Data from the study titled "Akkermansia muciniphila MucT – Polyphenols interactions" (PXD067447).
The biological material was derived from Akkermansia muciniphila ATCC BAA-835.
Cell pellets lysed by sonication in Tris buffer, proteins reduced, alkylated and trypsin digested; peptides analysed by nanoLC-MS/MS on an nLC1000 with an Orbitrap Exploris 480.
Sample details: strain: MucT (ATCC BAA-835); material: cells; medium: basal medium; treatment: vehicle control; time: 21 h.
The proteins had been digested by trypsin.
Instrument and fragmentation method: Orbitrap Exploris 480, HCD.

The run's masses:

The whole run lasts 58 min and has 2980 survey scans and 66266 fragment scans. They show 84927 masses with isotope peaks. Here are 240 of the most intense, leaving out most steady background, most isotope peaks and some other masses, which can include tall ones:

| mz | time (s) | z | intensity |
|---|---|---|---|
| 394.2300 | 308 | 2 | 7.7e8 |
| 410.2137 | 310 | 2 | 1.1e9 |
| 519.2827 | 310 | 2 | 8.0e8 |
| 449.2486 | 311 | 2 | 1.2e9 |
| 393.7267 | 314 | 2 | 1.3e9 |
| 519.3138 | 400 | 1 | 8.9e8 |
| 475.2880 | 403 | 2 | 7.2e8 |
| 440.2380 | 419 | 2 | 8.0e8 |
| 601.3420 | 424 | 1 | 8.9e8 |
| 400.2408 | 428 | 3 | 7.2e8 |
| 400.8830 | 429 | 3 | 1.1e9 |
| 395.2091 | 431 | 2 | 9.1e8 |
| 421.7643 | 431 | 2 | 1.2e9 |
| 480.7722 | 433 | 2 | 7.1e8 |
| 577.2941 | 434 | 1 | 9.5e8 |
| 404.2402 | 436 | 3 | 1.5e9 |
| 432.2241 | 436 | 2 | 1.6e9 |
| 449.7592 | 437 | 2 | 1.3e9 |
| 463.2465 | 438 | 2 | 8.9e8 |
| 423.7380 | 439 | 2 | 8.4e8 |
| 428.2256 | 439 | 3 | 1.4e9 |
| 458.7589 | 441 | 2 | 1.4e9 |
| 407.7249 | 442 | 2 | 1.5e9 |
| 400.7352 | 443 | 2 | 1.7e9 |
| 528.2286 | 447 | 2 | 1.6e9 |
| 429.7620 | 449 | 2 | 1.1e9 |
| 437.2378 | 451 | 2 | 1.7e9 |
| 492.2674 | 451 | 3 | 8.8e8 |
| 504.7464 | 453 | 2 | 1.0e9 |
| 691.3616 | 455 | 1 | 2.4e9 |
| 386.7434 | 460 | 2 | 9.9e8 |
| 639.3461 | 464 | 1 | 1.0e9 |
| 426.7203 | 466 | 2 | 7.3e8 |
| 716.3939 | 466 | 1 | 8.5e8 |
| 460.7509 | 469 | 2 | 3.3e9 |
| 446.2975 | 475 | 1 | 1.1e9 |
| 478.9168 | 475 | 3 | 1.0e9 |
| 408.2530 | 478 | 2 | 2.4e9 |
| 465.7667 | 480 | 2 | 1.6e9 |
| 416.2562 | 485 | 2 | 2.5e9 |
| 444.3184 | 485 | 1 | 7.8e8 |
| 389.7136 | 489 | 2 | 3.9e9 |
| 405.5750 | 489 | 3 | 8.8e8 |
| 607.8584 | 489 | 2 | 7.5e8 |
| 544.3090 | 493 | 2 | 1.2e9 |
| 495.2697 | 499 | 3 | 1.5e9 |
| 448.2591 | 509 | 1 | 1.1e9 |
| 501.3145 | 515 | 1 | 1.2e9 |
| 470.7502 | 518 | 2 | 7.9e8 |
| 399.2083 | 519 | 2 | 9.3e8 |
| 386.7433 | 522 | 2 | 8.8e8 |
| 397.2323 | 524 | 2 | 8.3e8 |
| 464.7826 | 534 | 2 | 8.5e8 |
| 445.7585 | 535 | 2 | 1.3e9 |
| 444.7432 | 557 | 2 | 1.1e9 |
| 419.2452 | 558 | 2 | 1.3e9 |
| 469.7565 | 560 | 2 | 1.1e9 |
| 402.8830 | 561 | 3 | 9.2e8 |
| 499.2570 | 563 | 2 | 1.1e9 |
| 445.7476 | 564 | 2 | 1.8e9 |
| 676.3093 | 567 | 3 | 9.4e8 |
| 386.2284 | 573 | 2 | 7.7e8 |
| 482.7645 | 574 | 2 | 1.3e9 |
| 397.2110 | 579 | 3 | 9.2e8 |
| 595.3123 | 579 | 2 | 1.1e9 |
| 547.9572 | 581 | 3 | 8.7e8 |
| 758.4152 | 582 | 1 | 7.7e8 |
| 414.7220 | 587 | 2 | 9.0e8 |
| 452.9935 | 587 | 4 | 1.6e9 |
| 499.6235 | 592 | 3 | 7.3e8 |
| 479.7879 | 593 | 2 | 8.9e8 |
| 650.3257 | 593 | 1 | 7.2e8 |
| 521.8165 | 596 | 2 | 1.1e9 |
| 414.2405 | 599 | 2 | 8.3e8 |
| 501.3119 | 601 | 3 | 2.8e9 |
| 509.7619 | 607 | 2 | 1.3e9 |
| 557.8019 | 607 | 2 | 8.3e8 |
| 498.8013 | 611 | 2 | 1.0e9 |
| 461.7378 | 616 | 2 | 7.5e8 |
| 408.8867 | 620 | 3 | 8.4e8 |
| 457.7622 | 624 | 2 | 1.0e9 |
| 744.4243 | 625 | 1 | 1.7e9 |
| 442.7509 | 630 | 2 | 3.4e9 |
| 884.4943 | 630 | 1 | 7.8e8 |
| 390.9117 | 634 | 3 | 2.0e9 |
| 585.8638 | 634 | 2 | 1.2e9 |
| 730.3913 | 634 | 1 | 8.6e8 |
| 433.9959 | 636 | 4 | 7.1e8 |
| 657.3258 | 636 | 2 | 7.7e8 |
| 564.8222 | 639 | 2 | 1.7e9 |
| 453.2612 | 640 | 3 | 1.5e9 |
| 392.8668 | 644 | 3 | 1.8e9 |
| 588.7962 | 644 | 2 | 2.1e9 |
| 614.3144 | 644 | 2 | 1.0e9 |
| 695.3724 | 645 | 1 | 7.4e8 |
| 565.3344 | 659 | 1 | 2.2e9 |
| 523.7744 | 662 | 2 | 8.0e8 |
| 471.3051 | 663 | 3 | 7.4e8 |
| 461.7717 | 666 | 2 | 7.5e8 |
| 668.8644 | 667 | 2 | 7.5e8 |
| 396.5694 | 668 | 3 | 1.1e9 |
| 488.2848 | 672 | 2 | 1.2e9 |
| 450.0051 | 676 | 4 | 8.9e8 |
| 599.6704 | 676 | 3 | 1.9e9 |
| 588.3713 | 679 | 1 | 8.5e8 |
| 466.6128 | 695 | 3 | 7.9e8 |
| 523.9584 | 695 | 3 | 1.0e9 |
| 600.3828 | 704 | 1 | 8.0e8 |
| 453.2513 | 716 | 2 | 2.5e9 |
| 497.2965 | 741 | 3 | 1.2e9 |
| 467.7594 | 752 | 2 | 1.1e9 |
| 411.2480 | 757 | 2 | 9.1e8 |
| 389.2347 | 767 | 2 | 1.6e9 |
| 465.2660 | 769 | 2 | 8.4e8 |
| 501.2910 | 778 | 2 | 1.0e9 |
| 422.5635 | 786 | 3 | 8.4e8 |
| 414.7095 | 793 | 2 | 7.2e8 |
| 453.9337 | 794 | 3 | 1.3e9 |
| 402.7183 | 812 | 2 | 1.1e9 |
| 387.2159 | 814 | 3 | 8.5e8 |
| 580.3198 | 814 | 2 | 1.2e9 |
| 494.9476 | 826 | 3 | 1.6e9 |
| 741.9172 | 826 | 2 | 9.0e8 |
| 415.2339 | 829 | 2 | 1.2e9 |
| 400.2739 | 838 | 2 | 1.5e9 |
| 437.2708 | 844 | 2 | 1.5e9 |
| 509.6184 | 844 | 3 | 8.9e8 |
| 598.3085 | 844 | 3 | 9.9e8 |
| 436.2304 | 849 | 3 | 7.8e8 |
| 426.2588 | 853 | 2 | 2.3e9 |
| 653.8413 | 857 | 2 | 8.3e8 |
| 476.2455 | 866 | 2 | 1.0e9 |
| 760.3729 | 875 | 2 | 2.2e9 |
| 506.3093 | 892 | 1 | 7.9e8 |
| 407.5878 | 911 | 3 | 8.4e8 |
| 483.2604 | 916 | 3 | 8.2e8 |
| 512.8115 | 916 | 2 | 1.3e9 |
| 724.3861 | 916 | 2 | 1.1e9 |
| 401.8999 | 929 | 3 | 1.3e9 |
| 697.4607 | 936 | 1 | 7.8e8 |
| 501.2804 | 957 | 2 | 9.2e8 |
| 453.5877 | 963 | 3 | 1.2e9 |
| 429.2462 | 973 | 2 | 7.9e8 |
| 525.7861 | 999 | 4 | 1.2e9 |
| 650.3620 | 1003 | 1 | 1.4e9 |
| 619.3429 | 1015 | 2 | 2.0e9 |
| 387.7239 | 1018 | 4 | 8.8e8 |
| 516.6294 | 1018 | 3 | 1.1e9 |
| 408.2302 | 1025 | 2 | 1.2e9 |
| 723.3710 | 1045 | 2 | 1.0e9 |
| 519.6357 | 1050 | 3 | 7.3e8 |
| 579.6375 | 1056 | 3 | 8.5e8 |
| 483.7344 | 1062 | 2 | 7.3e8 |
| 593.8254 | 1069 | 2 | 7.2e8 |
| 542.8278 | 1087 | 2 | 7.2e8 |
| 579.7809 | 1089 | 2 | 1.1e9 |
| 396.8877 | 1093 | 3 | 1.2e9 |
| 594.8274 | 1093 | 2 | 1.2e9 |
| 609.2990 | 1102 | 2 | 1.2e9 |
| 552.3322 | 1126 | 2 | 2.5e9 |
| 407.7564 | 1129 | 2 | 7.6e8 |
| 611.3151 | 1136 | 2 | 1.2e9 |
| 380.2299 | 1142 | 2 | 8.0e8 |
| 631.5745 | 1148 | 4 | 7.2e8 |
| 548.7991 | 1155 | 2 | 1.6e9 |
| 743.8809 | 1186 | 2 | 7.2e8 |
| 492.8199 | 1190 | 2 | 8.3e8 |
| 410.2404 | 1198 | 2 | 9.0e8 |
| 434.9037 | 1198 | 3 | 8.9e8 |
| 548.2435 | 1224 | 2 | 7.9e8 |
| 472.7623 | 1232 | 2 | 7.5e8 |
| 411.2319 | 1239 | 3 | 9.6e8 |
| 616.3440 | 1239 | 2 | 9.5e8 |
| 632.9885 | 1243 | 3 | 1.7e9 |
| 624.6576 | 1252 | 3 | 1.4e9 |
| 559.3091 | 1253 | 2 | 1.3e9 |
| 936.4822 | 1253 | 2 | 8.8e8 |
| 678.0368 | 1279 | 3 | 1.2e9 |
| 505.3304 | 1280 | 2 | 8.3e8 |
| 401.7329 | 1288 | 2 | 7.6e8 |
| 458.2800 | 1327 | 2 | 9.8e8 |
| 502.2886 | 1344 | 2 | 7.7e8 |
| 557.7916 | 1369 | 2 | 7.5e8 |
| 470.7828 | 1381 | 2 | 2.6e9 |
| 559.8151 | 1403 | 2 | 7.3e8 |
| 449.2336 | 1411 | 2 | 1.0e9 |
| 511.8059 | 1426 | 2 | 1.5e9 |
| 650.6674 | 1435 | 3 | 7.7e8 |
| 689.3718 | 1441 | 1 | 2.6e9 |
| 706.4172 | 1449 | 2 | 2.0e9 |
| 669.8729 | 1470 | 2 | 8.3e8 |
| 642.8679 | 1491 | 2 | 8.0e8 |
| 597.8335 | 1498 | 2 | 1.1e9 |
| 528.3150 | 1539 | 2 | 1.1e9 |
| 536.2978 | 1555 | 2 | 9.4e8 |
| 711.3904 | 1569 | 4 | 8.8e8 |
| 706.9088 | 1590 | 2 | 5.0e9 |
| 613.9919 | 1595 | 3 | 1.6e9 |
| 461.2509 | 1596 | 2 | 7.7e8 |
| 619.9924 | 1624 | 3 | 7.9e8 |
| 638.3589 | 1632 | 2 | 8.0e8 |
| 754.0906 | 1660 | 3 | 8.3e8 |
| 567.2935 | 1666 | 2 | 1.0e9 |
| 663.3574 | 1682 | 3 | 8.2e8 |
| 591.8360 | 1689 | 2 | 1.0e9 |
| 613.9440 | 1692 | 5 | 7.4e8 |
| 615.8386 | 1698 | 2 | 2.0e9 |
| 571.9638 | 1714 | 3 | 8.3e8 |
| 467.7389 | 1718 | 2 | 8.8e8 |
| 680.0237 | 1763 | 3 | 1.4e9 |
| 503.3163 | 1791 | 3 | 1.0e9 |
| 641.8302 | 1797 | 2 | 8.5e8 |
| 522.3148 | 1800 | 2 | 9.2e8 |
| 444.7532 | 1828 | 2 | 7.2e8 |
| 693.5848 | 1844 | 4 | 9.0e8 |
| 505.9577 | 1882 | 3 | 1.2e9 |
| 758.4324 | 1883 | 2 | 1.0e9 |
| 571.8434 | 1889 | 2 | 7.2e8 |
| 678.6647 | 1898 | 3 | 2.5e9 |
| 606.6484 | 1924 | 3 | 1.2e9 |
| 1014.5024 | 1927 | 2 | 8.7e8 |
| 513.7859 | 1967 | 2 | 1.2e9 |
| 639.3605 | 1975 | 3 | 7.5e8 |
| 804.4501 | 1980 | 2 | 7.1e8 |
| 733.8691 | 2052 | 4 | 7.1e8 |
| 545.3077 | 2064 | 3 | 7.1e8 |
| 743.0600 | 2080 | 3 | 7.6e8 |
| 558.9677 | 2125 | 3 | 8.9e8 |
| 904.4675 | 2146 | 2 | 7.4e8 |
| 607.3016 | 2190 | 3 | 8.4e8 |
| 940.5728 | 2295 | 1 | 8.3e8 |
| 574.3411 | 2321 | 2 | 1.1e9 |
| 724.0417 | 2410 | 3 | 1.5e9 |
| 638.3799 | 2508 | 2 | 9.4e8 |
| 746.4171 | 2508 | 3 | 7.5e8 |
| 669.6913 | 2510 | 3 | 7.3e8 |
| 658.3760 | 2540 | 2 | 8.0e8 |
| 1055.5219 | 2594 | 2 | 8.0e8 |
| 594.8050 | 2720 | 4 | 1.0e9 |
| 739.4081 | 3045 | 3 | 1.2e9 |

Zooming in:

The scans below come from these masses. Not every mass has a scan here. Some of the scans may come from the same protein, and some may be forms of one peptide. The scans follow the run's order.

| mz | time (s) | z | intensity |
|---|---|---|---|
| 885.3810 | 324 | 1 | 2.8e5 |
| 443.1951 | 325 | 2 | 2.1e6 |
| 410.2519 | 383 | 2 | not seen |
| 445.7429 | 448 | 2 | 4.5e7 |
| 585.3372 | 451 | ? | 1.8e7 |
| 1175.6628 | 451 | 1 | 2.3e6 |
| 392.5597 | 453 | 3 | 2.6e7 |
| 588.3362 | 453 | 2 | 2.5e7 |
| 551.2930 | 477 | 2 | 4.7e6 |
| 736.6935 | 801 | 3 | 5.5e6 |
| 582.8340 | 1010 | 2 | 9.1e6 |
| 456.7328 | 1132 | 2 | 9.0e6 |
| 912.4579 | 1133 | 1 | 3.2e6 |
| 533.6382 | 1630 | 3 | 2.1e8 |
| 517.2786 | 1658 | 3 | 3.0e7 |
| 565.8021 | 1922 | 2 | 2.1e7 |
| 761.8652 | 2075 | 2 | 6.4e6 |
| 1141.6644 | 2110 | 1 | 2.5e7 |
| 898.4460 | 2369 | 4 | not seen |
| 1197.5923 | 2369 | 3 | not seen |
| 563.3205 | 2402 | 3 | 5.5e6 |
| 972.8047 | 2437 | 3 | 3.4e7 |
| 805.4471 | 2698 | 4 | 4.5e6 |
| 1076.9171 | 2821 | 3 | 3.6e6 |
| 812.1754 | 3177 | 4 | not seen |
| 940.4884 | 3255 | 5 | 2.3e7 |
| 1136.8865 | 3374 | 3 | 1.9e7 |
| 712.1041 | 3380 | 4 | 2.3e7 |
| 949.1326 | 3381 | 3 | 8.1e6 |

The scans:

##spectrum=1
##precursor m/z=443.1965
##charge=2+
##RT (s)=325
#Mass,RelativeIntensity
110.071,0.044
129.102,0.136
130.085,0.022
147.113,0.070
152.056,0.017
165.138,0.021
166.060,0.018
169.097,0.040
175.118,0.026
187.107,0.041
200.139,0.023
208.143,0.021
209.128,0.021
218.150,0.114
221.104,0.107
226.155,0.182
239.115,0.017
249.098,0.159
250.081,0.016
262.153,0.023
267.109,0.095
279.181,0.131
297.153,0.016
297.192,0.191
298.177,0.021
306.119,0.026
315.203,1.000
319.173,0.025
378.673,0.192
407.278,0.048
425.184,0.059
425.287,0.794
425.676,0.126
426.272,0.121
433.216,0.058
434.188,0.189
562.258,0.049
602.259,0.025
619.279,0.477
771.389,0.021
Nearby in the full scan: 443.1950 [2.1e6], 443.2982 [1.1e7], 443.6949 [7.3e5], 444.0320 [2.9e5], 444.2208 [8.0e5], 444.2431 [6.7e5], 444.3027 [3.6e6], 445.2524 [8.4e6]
Proposed peptide: EHGENGSR (prob. 99%)
Source protein: Biopolymer transporter ExbD (Amuc_0286, B2UMS2)
Labelled peaks:
175.12 y(1)
262.15 y(2)
319.17 y(3)
433.22 y(4)
562.26 y(5)
619.28 y(6)
378.67 y(7)^2
267.11 b(2)
602.26 y(6)-NH3
249.10 b(2)-H2O
306.12 b(3)-H2O
239.12 a(2)
434.19 parent-H2O^2
110.07 imm(H)

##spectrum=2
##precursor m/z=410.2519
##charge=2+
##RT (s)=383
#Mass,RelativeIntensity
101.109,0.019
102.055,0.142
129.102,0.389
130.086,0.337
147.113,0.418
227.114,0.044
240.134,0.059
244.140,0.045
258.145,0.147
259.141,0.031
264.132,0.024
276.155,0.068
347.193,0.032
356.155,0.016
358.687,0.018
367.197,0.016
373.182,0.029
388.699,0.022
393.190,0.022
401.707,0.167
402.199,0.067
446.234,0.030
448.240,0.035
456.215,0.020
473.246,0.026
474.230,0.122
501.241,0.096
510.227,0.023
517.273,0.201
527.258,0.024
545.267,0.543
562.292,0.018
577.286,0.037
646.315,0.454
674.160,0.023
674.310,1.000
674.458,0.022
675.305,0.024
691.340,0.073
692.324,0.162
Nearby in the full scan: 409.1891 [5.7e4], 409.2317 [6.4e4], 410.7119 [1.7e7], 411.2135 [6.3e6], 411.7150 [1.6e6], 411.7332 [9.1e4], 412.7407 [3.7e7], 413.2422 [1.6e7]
Proposed peptide: no reliable match
Part of the spectrum fits: SRETAEK, charge 2, m/z 410.71; its peaks: y(1) 147.11, b(2) 244.14, y(2) 276.16, y(3) 347.19, b(3) 373.18, y(4) 448.24, b(4) 474.23, b(5) 545.27, y(5) 577.29, b(6) 674.31

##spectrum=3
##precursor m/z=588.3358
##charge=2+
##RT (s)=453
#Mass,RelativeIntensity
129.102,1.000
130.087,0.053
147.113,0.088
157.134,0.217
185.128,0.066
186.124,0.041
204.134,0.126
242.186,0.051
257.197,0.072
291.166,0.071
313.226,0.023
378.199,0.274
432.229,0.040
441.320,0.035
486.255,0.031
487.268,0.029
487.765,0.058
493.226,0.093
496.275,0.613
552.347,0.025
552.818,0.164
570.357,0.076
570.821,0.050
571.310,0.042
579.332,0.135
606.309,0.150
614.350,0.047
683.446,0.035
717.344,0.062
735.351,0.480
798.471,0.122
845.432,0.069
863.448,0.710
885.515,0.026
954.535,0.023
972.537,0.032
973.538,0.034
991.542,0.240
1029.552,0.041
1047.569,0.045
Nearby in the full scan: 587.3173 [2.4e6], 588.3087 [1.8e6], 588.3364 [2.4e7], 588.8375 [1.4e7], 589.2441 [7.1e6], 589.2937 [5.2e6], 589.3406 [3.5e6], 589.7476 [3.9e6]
Proposed peptide: ALKKELDSSGK (prob. 99%)
Source protein: UDP-3-O-acylglucosamine N-acyltransferase (lpxD, B2UND2)
Labelled peaks:
147.11 y(1)
204.13 y(2)
291.17 y(3)
378.20 y(4)
493.23 y(5)
606.31 y(6)
735.35 y(7)
863.45 y(8)
432.23 y(8)^2
991.54 y(9)
496.28 y(9)^2
552.82 y(10)^2
185.13 b(2)
313.23 b(3)
441.32 b(4)
570.36 b(5)
683.45 b(6)
798.47 b(7)
972.54 b(9)
1029.55 b(10)
129.10 y(1)-H2O
130.09 y(1)-NH3
186.12 y(2)-H2O
717.34 y(7)-H2O
845.43 y(8)-H2O
973.54 y(9)-H2O
487.27 y(9)-H2O^2
487.77 y(9)-NH3^2
552.35 b(5)-H2O
954.54 b(9)-H2O
157.13 a(2)
579.33 parent-H2O^2
242.19 LK internal
257.20 KK internal
486.26 KELD internal

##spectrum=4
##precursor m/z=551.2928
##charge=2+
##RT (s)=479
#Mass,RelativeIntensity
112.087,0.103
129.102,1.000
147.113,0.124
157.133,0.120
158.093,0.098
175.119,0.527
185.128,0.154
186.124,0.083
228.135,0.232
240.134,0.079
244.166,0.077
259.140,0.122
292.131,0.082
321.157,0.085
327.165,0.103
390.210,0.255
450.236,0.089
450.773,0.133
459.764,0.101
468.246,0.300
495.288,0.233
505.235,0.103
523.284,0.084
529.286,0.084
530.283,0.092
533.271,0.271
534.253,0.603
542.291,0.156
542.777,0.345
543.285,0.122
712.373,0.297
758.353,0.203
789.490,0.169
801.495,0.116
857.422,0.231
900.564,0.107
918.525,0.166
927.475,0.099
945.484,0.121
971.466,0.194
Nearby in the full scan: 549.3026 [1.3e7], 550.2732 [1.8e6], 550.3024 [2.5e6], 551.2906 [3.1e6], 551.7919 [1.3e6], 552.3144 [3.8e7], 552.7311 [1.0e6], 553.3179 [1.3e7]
Proposed peptide: LNVNRDNTR (prob. 99%)
Source protein: GCN5-related N-acetyltransferase (Amuc_2172, B2UPV1)
Labelled peaks:
175.12 y(1)
390.21 y(3)
505.24 y(4)
228.14 b(2)
712.37 b(6)
927.48 b(8)
158.09 y(1)-NH3
259.14 y(2)-NH3
758.35 y(6)-NH3
857.42 y(7)-NH3
971.47 y(8)-NH3
542.29 parent-H2O^2
542.78 parent-NH3^2
112.09 imm(R-NH3)

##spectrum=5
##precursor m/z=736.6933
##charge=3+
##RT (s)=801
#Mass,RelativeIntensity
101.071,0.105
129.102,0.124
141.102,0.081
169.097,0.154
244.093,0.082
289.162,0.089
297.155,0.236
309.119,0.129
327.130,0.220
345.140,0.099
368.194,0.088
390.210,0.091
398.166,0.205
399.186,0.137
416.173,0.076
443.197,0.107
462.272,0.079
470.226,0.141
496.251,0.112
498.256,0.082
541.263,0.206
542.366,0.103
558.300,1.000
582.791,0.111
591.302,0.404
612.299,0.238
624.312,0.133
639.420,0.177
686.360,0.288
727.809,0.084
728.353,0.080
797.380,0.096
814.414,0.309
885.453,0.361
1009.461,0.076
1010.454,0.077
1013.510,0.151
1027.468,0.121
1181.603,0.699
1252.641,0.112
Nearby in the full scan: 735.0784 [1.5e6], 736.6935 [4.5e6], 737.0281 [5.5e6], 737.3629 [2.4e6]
Proposed peptide: no reliable match

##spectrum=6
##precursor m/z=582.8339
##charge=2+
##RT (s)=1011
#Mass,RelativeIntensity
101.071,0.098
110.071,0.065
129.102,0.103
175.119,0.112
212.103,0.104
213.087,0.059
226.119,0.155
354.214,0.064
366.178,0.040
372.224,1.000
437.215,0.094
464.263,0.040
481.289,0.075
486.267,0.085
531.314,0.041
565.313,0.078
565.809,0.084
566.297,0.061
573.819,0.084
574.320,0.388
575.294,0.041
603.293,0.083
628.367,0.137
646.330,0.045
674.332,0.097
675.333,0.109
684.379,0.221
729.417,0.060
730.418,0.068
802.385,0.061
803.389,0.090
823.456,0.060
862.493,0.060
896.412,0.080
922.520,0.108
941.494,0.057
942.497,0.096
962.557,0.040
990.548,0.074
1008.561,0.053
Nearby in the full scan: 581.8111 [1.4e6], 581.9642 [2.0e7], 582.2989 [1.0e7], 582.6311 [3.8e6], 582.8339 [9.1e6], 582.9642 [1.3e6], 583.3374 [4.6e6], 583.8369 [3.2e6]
Proposed peptide: no peptide assigned
Part of the spectrum fits: MRDSIAQPDTPPSSIK, charge 3, m/z 581.63; its peaks: y(5) 531.31, b(5) 603.29, y(6) 628.37, b(6) 674.33, y(7) 729.42, b(7) 802.39, y(9) 941.49

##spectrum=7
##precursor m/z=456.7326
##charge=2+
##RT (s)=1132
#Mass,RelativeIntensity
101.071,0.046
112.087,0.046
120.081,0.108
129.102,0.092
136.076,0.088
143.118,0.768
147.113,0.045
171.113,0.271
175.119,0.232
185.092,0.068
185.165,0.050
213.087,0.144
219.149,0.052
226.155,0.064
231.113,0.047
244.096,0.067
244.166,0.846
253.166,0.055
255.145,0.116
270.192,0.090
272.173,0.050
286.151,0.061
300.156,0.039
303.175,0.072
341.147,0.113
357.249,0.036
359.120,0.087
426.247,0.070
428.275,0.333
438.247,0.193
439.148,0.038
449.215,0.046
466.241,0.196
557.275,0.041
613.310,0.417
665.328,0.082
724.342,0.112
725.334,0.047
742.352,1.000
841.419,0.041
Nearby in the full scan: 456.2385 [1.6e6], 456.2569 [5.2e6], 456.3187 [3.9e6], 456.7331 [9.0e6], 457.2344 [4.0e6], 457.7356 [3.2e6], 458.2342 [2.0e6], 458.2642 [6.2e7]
Proposed peptide: AVEFYQR (prob. 99%)
Source protein: GCN5-related N-acetyltransferase (Amuc_2172, B2UPV1)
Labelled peaks:
175.12 y(1)
303.18 y(2)
466.24 y(3)
613.31 y(4)
742.35 y(5)
841.42 y(6)
171.11 b(2)
300.16 b(3)
286.15 y(2)-NH3
449.22 y(3)-NH3
724.34 y(5)-H2O
143.12 a(2)
101.07 imm(Q)
112.09 imm(R-NH3)
120.08 imm(F)
136.08 imm(Y)

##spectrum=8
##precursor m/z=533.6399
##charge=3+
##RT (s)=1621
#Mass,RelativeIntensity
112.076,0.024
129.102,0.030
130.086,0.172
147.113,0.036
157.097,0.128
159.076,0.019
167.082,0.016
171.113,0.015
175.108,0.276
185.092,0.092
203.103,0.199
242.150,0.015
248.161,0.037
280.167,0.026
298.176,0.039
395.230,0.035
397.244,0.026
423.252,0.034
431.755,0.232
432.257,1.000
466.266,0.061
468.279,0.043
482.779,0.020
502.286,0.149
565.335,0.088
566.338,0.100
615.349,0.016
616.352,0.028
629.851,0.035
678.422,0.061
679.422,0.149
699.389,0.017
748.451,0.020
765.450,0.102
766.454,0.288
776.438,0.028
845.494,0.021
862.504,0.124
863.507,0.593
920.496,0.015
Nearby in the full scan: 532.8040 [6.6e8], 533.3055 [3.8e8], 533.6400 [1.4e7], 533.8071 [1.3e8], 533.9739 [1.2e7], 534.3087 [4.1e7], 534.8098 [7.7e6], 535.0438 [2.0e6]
Proposed peptide: VAAVPGIAFGNDKAIR (prob. 90%)
Source protein: Aminotransferase (Amuc_1589, B2ULM2)
Labelled peaks:
920.50 y(8)
629.85 y(12)^2
171.11 b(2)
242.15 b(3)
679.42 b(8)
Probable second peptide in the scan: TTPSIVAFTK, charge 2, m/z 532.80; its peaks: y(1) 147.11, b(2) 203.10, y(2) 248.16, y(3) 395.23, y(4) 466.27, y(5) 565.34, y(6) 678.42, y(7) 765.45, y(8) 862.50

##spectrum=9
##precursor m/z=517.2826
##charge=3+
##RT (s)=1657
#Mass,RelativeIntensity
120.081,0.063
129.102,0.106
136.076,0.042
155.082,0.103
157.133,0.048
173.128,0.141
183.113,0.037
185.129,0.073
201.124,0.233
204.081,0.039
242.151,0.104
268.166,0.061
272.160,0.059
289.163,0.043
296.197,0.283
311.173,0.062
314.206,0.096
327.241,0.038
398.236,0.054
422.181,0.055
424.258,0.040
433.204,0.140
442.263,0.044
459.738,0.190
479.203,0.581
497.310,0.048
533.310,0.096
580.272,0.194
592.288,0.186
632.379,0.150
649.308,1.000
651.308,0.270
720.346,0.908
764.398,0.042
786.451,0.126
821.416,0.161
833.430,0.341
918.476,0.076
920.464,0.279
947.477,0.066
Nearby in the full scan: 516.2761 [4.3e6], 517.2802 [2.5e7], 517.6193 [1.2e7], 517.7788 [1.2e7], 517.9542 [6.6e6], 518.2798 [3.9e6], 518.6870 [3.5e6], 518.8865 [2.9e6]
Proposed peptide: YKVAAVPGIAFGNDK (prob. 99%)
Source protein: Aminotransferase (Amuc_1589, B2ULM2)
Labelled peaks:
433.20 y(4)
580.27 y(5)
651.31 y(6)
764.40 y(7)
821.42 y(8)
918.48 y(9)
459.74 y(9)^2
533.31 b(5)
632.38 b(6)
786.45 b(8)
129.10 y(1)-H2O
242.15 VAA internal
268.17 AVP internal
120.08 imm(F)
136.08 imm(Y)

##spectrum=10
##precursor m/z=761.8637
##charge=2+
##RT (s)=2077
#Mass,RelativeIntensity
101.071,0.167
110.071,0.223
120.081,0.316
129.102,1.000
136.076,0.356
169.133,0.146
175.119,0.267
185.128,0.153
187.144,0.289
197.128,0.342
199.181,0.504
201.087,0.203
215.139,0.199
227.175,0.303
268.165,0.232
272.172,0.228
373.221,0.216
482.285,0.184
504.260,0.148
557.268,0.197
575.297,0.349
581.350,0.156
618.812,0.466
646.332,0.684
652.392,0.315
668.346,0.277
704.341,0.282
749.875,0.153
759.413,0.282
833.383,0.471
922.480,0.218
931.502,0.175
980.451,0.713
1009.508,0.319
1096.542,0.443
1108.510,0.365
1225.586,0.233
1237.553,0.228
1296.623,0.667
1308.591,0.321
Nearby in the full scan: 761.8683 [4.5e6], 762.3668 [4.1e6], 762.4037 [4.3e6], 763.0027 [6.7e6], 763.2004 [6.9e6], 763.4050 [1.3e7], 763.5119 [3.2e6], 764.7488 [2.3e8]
Proposed peptide: LTAEQFEEAMTPR (prob. 99%)
Source protein: Aminotransferase (Amuc_1589, B2ULM2)
Labelled peaks:
175.12 y(1)
272.17 y(2)
373.22 y(3)
504.26 y(4)
575.30 y(5)
704.34 y(6)
833.38 y(7)
980.45 y(8)
1108.51 y(9)
1237.55 y(10)
1308.59 y(11)
215.14 b(2)
197.13 b(2)-H2O
268.17 b(3)-H2O
187.14 a(2)
101.07 imm(Q)
120.08 imm(F)
Probable second peptide in the scan: LIAESSYLPTSWR, charge 2, m/z 761.91; its peaks: b(2) 227.18, y(5) 646.33, y(6) 759.41, y(7) 922.48, y(8) 1009.51, y(9) 1096.54, y(10) 1225.59, y(11) 1296.62

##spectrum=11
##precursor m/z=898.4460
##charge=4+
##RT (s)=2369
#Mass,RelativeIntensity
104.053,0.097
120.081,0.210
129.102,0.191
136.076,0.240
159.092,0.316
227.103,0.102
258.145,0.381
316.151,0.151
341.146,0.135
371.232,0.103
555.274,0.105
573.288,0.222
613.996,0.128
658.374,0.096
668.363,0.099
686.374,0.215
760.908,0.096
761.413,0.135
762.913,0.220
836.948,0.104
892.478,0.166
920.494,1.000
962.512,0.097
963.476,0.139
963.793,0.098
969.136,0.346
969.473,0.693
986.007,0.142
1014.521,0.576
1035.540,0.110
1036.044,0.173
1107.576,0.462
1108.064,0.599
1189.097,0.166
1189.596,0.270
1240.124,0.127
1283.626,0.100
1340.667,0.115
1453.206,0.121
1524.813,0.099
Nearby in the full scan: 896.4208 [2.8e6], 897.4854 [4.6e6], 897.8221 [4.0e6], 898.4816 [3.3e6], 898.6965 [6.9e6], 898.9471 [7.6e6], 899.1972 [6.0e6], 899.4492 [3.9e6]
Proposed peptide: TGVLSDIPENSTYWGMPAFPYKDATRQYAALK (prob. 90%)
Source protein: UDP-3-O-acylglucosamine N-acyltransferase (lpxD, B2UND2)
Labelled peaks:
1524.81 y(13)
762.91 y(13)^2
920.49 y(16)^2
614.00 y(16)^3
986.01 y(17)^2
1014.52 y(18)^2
1107.58 y(19)^2
1189.10 y(20)^2
1453.21 y(25)^2
969.14 y(25)^3
258.15 b(3)
371.23 b(4)
573.29 b(6)
686.37 b(7)
129.10 y(1)-H2O
555.27 b(6)-H2O
668.36 b(7)-H2O
658.37 a(7)
227.10 PE internal
316.15 LSD internal
341.15 PEN internal
104.05 imm(M)
120.08 imm(F)
136.08 imm(Y)
159.09 imm(W)
969.47 y(25)^3 13C
1189.60 y(20)^2 13C

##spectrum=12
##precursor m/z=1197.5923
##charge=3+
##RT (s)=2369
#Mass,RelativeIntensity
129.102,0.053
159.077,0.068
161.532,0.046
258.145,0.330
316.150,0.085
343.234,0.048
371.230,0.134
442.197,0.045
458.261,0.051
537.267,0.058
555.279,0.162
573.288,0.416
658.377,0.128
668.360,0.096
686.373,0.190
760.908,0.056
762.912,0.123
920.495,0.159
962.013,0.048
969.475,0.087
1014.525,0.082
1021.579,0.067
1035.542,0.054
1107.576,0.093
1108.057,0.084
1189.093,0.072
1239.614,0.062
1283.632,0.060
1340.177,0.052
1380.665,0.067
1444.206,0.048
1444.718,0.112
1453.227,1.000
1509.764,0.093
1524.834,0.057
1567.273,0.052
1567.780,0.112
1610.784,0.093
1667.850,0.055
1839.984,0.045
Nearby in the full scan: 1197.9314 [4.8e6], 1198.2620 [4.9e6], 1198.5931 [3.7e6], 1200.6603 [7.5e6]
The same neutral mass as scan 11, in a different charge state and at about the same time. Recurring here: scan 11's b(7), y(13), y(13)^2, y(16)^2, y(18)^2, y(19)^2, y(20)^2 and y(25)^2.
Proposed peptide: TGVLSDIPENSTYWGMPAFPYKDATRQYAALK (prob. 90%)
Source protein: UDP-3-O-acylglucosamine N-acyltransferase (lpxD, B2UND2)
Labelled peaks:
1021.58 y(9)
1524.83 y(13)
762.91 y(13)^2
1839.98 y(16)
920.50 y(16)^2
1014.53 y(18)^2
1107.58 y(19)^2
1189.09 y(20)^2
1239.61 y(21)^2
1340.18 y(23)^2
1453.23 y(25)^2
1509.76 y(26)^2
1567.27 y(27)^2
1610.78 y(28)^2
159.08 b(2)
258.15 b(3)
371.23 b(4)
458.26 b(5)
573.29 b(6)
686.37 b(7)
129.10 y(1)-H2O
1444.21 y(25)-H2O^2
1444.72 y(25)-NH3^2
555.28 b(6)-H2O
668.36 b(7)-H2O
343.23 a(4)
658.38 a(7)
316.15 LSD internal
1567.78 y(27)^2 13C

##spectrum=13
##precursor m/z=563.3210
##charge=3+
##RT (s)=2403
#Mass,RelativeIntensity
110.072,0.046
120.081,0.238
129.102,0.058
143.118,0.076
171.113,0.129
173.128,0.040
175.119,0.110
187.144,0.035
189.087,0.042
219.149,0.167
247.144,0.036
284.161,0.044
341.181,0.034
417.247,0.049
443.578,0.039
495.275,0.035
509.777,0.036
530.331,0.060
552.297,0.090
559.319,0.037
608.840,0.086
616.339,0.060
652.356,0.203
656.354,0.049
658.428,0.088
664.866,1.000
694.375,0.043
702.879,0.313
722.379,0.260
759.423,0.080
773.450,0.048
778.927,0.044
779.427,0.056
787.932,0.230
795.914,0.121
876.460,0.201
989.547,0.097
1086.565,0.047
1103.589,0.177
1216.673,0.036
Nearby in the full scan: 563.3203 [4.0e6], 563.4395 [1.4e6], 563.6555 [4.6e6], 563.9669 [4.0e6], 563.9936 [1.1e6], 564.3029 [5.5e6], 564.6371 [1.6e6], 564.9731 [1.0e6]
Proposed peptide: LGLTSLNLCDKLLER (prob. 99%)
Source protein: Aminotransferase (Amuc_1589, B2ULM2)
Labelled peaks:
175.12 y(1)
417.25 y(3)
530.33 y(4)
658.43 y(5)
773.45 y(6)
876.46 y(7)
989.55 y(8)
495.28 y(8)^2
1103.59 y(9)
552.30 y(9)^2
1216.67 y(10)
608.84 y(10)^2
652.36 y(11)^2
702.88 y(12)^2
759.42 y(13)^2
787.93 y(14)^2
171.11 b(2)
1086.57 y(9)-NH3
778.93 y(14)-H2O^2
143.12 a(2)
189.09 TS internal
779.43 y(14)-H2O^2 13C

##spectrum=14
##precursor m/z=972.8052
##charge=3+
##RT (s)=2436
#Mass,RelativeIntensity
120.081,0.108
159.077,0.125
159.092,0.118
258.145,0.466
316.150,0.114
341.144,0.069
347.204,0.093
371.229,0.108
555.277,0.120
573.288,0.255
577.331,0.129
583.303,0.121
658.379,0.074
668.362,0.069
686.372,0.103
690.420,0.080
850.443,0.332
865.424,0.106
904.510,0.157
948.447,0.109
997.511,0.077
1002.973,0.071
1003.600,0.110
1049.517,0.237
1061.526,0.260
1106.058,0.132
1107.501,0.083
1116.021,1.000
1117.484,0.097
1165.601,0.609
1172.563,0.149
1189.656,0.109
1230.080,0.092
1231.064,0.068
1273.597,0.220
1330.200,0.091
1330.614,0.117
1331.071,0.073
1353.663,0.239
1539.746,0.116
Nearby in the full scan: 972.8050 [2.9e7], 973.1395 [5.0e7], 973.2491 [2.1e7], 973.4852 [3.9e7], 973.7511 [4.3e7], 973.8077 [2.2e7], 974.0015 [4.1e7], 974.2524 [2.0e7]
Relative to scan 11, this peptide measures about 674.36 Da lighter. Shared peaks include that scan's b(3), b(4), b(6) and b(7). Shifted by that mass, divided by the ion's charge: that scan's y(13) to 850.44 (y(7) here), y(16)^2 to 583.30 (y(10)^2 here), y(25)^2 to 1116.02 (y(19)^2 here).
Proposed peptide: TGVLSDIPENSTYWGMPAFPYKDATR (prob. 99%)
Source protein: UDP-3-O-acylglucosamine N-acyltransferase (lpxD, B2UND2)
Labelled peaks:
347.20 y(3)
850.44 y(7)
997.51 y(8)
1165.60 y(10)
583.30 y(10)^2
1353.66 y(12)
1539.75 y(13)
1002.97 y(17)^2
1116.02 y(19)^2
1172.56 y(20)^2
1230.08 y(21)^2
1273.60 y(22)^2
159.08 b(2)
258.15 b(3)
371.23 b(4)
573.29 b(6)
686.37 b(7)
1107.50 y(19)-NH3^2
555.28 b(6)-H2O
668.36 b(7)-H2O
658.38 a(7)
316.15 LSD internal
341.14 PEN internal
120.08 imm(F)
159.09 imm(W)
Probable second peptide in the scan: EFRVEASELPAEGAKDPGVDLFSAGQWVDVIGTSKGK, charge 4, m/z 973.25; its peaks: y(6) 577.33, y(7) 690.42, y(9) 904.51, b(8) 948.45, b(9) 1061.53, y(11) 1189.66

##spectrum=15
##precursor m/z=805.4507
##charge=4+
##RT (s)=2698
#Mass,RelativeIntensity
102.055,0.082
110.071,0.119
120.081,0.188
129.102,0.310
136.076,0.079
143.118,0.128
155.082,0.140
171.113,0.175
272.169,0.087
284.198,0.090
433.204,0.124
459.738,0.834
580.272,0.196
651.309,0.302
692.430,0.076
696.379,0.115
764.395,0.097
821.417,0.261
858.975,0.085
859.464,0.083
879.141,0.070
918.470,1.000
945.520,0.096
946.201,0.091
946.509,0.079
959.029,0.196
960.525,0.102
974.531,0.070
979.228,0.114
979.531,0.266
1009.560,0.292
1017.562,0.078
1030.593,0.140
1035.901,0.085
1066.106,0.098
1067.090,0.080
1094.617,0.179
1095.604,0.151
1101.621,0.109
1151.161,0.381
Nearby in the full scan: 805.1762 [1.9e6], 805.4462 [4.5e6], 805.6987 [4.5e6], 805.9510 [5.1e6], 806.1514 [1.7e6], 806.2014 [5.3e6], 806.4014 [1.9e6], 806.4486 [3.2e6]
Compared with scan 9, this peptide measures about 1668.95 Da heavier. Shared peaks include that scan's y(4), y(5), y(6), y(7), y(8), y(9) and y(9)^2.
Proposed peptide: LGLTSLNLCDKLLERYKVAAVPGIAFGNDK (prob. 90%)
Source protein: Aminotransferase (Amuc_1589, B2ULM2)
Labelled peaks:
433.20 y(4)
580.27 y(5)
651.31 y(6)
764.40 y(7)
821.42 y(8)
918.47 y(9)
459.74 y(9)^2
974.53 y(18)^2
945.52 y(26)^3
1035.90 y(29)^3
171.11 b(2)
284.20 b(3)
1030.59 b(18)^2
1066.11 b(19)^2
1101.62 b(20)^2
1151.16 b(21)^2
129.10 y(1)-H2O
143.12 a(2)
155.08 PG internal
102.06 imm(E)
120.08 imm(F)
136.08 imm(Y)

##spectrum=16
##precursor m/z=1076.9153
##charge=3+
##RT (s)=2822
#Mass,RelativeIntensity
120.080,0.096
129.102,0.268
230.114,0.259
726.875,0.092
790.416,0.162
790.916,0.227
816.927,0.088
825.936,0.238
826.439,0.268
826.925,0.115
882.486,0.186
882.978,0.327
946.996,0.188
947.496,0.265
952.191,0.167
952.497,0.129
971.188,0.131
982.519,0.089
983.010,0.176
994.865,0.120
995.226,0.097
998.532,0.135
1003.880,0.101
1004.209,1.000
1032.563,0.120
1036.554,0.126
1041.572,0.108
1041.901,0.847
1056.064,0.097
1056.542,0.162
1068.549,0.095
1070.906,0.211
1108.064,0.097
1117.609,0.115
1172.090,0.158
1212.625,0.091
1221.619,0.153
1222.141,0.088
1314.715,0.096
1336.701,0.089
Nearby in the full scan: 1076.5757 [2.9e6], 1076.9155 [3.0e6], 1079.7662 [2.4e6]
Proposed peptide: not identified

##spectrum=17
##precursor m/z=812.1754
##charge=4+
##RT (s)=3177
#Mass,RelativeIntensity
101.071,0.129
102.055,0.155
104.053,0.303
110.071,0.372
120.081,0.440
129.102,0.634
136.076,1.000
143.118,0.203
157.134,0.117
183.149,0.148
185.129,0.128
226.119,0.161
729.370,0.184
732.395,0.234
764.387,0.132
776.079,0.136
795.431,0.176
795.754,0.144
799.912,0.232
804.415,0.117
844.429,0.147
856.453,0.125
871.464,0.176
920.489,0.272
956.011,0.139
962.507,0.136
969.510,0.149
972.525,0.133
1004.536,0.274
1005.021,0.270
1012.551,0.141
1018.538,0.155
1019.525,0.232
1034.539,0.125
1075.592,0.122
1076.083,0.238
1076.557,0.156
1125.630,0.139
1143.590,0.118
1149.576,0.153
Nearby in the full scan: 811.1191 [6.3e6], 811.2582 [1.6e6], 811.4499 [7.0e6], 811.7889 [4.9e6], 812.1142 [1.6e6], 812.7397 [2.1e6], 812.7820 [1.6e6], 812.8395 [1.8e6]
Proposed peptide: none found

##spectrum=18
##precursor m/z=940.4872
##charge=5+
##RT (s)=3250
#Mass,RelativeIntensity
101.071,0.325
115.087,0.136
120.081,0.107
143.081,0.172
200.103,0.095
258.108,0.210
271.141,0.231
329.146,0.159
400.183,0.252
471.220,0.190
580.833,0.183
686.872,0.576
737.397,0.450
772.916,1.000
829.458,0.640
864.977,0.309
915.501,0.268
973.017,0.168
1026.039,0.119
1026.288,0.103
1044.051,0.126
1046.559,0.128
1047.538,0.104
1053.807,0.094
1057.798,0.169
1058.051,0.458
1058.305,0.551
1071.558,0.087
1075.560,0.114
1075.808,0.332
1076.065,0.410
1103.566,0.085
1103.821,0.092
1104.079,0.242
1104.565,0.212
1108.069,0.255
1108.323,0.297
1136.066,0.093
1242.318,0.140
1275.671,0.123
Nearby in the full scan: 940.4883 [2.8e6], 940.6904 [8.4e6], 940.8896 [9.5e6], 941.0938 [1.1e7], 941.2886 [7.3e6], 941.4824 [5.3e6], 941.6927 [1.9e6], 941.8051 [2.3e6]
Proposed peptide: none found

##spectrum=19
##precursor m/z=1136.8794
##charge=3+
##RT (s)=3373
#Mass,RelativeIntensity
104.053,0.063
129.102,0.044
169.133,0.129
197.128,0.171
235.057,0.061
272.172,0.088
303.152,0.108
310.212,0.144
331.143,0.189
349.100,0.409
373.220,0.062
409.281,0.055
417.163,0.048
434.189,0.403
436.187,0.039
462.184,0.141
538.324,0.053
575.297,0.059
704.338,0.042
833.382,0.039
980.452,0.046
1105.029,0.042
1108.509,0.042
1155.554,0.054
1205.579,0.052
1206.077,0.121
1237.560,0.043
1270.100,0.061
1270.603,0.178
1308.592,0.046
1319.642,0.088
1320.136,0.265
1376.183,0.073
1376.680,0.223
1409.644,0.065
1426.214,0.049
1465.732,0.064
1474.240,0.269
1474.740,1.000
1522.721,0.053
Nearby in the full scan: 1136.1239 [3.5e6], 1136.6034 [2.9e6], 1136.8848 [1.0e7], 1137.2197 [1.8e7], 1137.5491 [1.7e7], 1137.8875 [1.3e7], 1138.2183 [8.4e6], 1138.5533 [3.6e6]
Compared with scan 10, the neutral mass is about 1885.90 Da heavier. The peaks in common include scan 10's y(3), y(5), y(6), y(7), y(8), y(9), y(10) and y(11).
Proposed peptide: MCGGIPVIVETTAENGWKLTAEQFEEAMTPR (prob. 99%)
Source protein: Aminotransferase (Amuc_1589, B2ULM2)
Labelled peaks:
272.17 y(2)
373.22 y(3)
575.30 y(5)
704.34 y(6)
833.38 y(7)
980.45 y(8)
1108.51 y(9)
1237.56 y(10)
1308.59 y(11)
1409.64 y(12)
1522.72 y(13)
1205.58 y(21)^2
1270.10 y(22)^2
1376.18 y(24)^2
1474.24 y(26)^2
235.06 b(2)
349.10 b(4)
462.18 b(5)
1465.73 y(26)-NH3^2
434.19 a(5)
310.21 IPV internal
331.14 CGGI internal
409.28 PVIV internal
538.32 PVIVE internal
104.05 imm(M)
1206.08 y(21)^2 13C
1270.60 y(22)^2 13C
1376.68 y(24)^2 13C

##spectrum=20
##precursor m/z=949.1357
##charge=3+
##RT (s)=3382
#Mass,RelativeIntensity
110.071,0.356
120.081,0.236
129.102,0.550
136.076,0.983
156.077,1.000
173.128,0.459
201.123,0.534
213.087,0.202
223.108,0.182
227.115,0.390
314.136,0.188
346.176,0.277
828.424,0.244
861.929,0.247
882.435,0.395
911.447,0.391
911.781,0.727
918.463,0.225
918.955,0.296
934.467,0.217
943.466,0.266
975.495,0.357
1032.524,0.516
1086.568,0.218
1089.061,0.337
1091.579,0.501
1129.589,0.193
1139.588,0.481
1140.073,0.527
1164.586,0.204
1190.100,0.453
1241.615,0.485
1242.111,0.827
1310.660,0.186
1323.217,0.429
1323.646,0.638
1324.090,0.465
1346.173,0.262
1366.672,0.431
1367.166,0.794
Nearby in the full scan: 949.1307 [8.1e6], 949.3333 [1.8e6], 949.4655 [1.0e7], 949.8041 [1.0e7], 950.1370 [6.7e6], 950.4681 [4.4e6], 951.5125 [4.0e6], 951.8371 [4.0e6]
Proposed peptide: ISYCTTLDILKEALDRFEEFCKAH (prob. 90%)
Source protein: Aminotransferase (Amuc_1589, B2ULM2)
Labelled peaks:
156.08 y(1)
227.12 y(2)
861.93 y(14)^2
918.46 y(15)^2
1032.52 y(17)^2
1089.06 y(18)^2
1139.59 y(19)^2
1190.10 y(20)^2
1241.62 y(21)^2
882.44 y(22)^3
1366.67 y(23)^2
911.45 y(23)^3
201.12 b(2)
346.18 b(3)-H2O
173.13 a(2)
943.47 parent-NH3^3
110.07 imm(H)
120.08 imm(F)
136.08 imm(Y)
911.78 y(23)^3 13C
1242.11 y(21)^2 13C
1367.17 y(23)^2 13C

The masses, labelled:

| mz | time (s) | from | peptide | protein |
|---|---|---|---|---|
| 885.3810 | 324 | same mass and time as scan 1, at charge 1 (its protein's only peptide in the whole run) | EHGENGSR | Biopolymer transporter ExbD (B2UMS2) (rests on one peptide) |
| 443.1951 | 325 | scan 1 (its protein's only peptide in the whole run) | EHGENGSR | Biopolymer transporter ExbD (B2UMS2) (rests on one peptide) |
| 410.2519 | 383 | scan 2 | unknown | - |
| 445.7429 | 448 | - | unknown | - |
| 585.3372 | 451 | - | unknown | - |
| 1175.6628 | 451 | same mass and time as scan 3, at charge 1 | ALKKELDSSGK | lpxD |
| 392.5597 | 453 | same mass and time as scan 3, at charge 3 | ALKKELDSSGK | lpxD |
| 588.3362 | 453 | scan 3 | ALKKELDSSGK | lpxD |
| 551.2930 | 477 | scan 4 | LNVNRDNTR | GCN5-related N-acetyltransferase (B2UPV1) |
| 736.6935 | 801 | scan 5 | unknown | - |
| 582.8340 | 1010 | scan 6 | unknown | - |
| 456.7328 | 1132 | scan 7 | AVEFYQR | GCN5-related N-acetyltransferase (B2UPV1) |
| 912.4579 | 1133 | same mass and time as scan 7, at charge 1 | AVEFYQR | GCN5-related N-acetyltransferase (B2UPV1) |
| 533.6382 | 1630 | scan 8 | VAAVPGIAFGNDKAIR | Aminotransferase (B2ULM2) |
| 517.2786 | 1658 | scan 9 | YKVAAVPGIAFGNDK | Aminotransferase (B2ULM2) |
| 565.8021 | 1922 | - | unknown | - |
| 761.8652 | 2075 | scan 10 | LTAEQFEEAMTPR | Aminotransferase (B2ULM2) |
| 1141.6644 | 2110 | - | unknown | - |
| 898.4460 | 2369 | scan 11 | TGVLSDIPENSTYWGMPAFPYKDATRQYAALK | lpxD |
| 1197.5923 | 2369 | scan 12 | TGVLSDIPENSTYWGMPAFPYKDATRQYAALK | lpxD |
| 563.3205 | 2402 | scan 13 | LGLTSLNLCDKLLER | Aminotransferase (B2ULM2) |
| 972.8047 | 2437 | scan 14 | TGVLSDIPENSTYWGMPAFPYKDATR | lpxD |
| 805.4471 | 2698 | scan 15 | LGLTSLNLCDKLLERYKVAAVPGIAFGNDK | Aminotransferase (B2ULM2) |
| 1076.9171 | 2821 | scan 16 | unknown | - |
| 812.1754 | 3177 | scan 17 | unknown | - |
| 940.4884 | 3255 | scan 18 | unknown | - |
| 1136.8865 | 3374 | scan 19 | MCGGIPVIVETTAENGWKLTAEQFEEAMTPR | Aminotransferase (B2ULM2) |
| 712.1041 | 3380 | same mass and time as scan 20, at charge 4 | ISYCTTLDILKEALDRFEEFCKAH | Aminotransferase (B2ULM2) |
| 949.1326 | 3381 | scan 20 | ISYCTTLDILKEALDRFEEFCKAH | Aminotransferase (B2ULM2) |

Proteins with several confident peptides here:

- Scans 3, 11, 12 and 14: 3 peptides of UDP-3-O-acylglucosamine N-acyltransferase (lpxD, B2UND2). These scans cover residues 293-324 and 335-345 of its 345 residues.
- Scans 4 and 7: 2 peptides of GCN5-related N-acetyltransferase (Amuc_2172, B2UPV1). These scans cover residues 122-137 of its 166 residues.
- Scans 8, 9, 10, 13, 15, 19 and 20: 7 peptides of Aminotransferase (Amuc_1589, B2ULM2). These scans cover residues 134-164 and 332-388 of its 388 residues.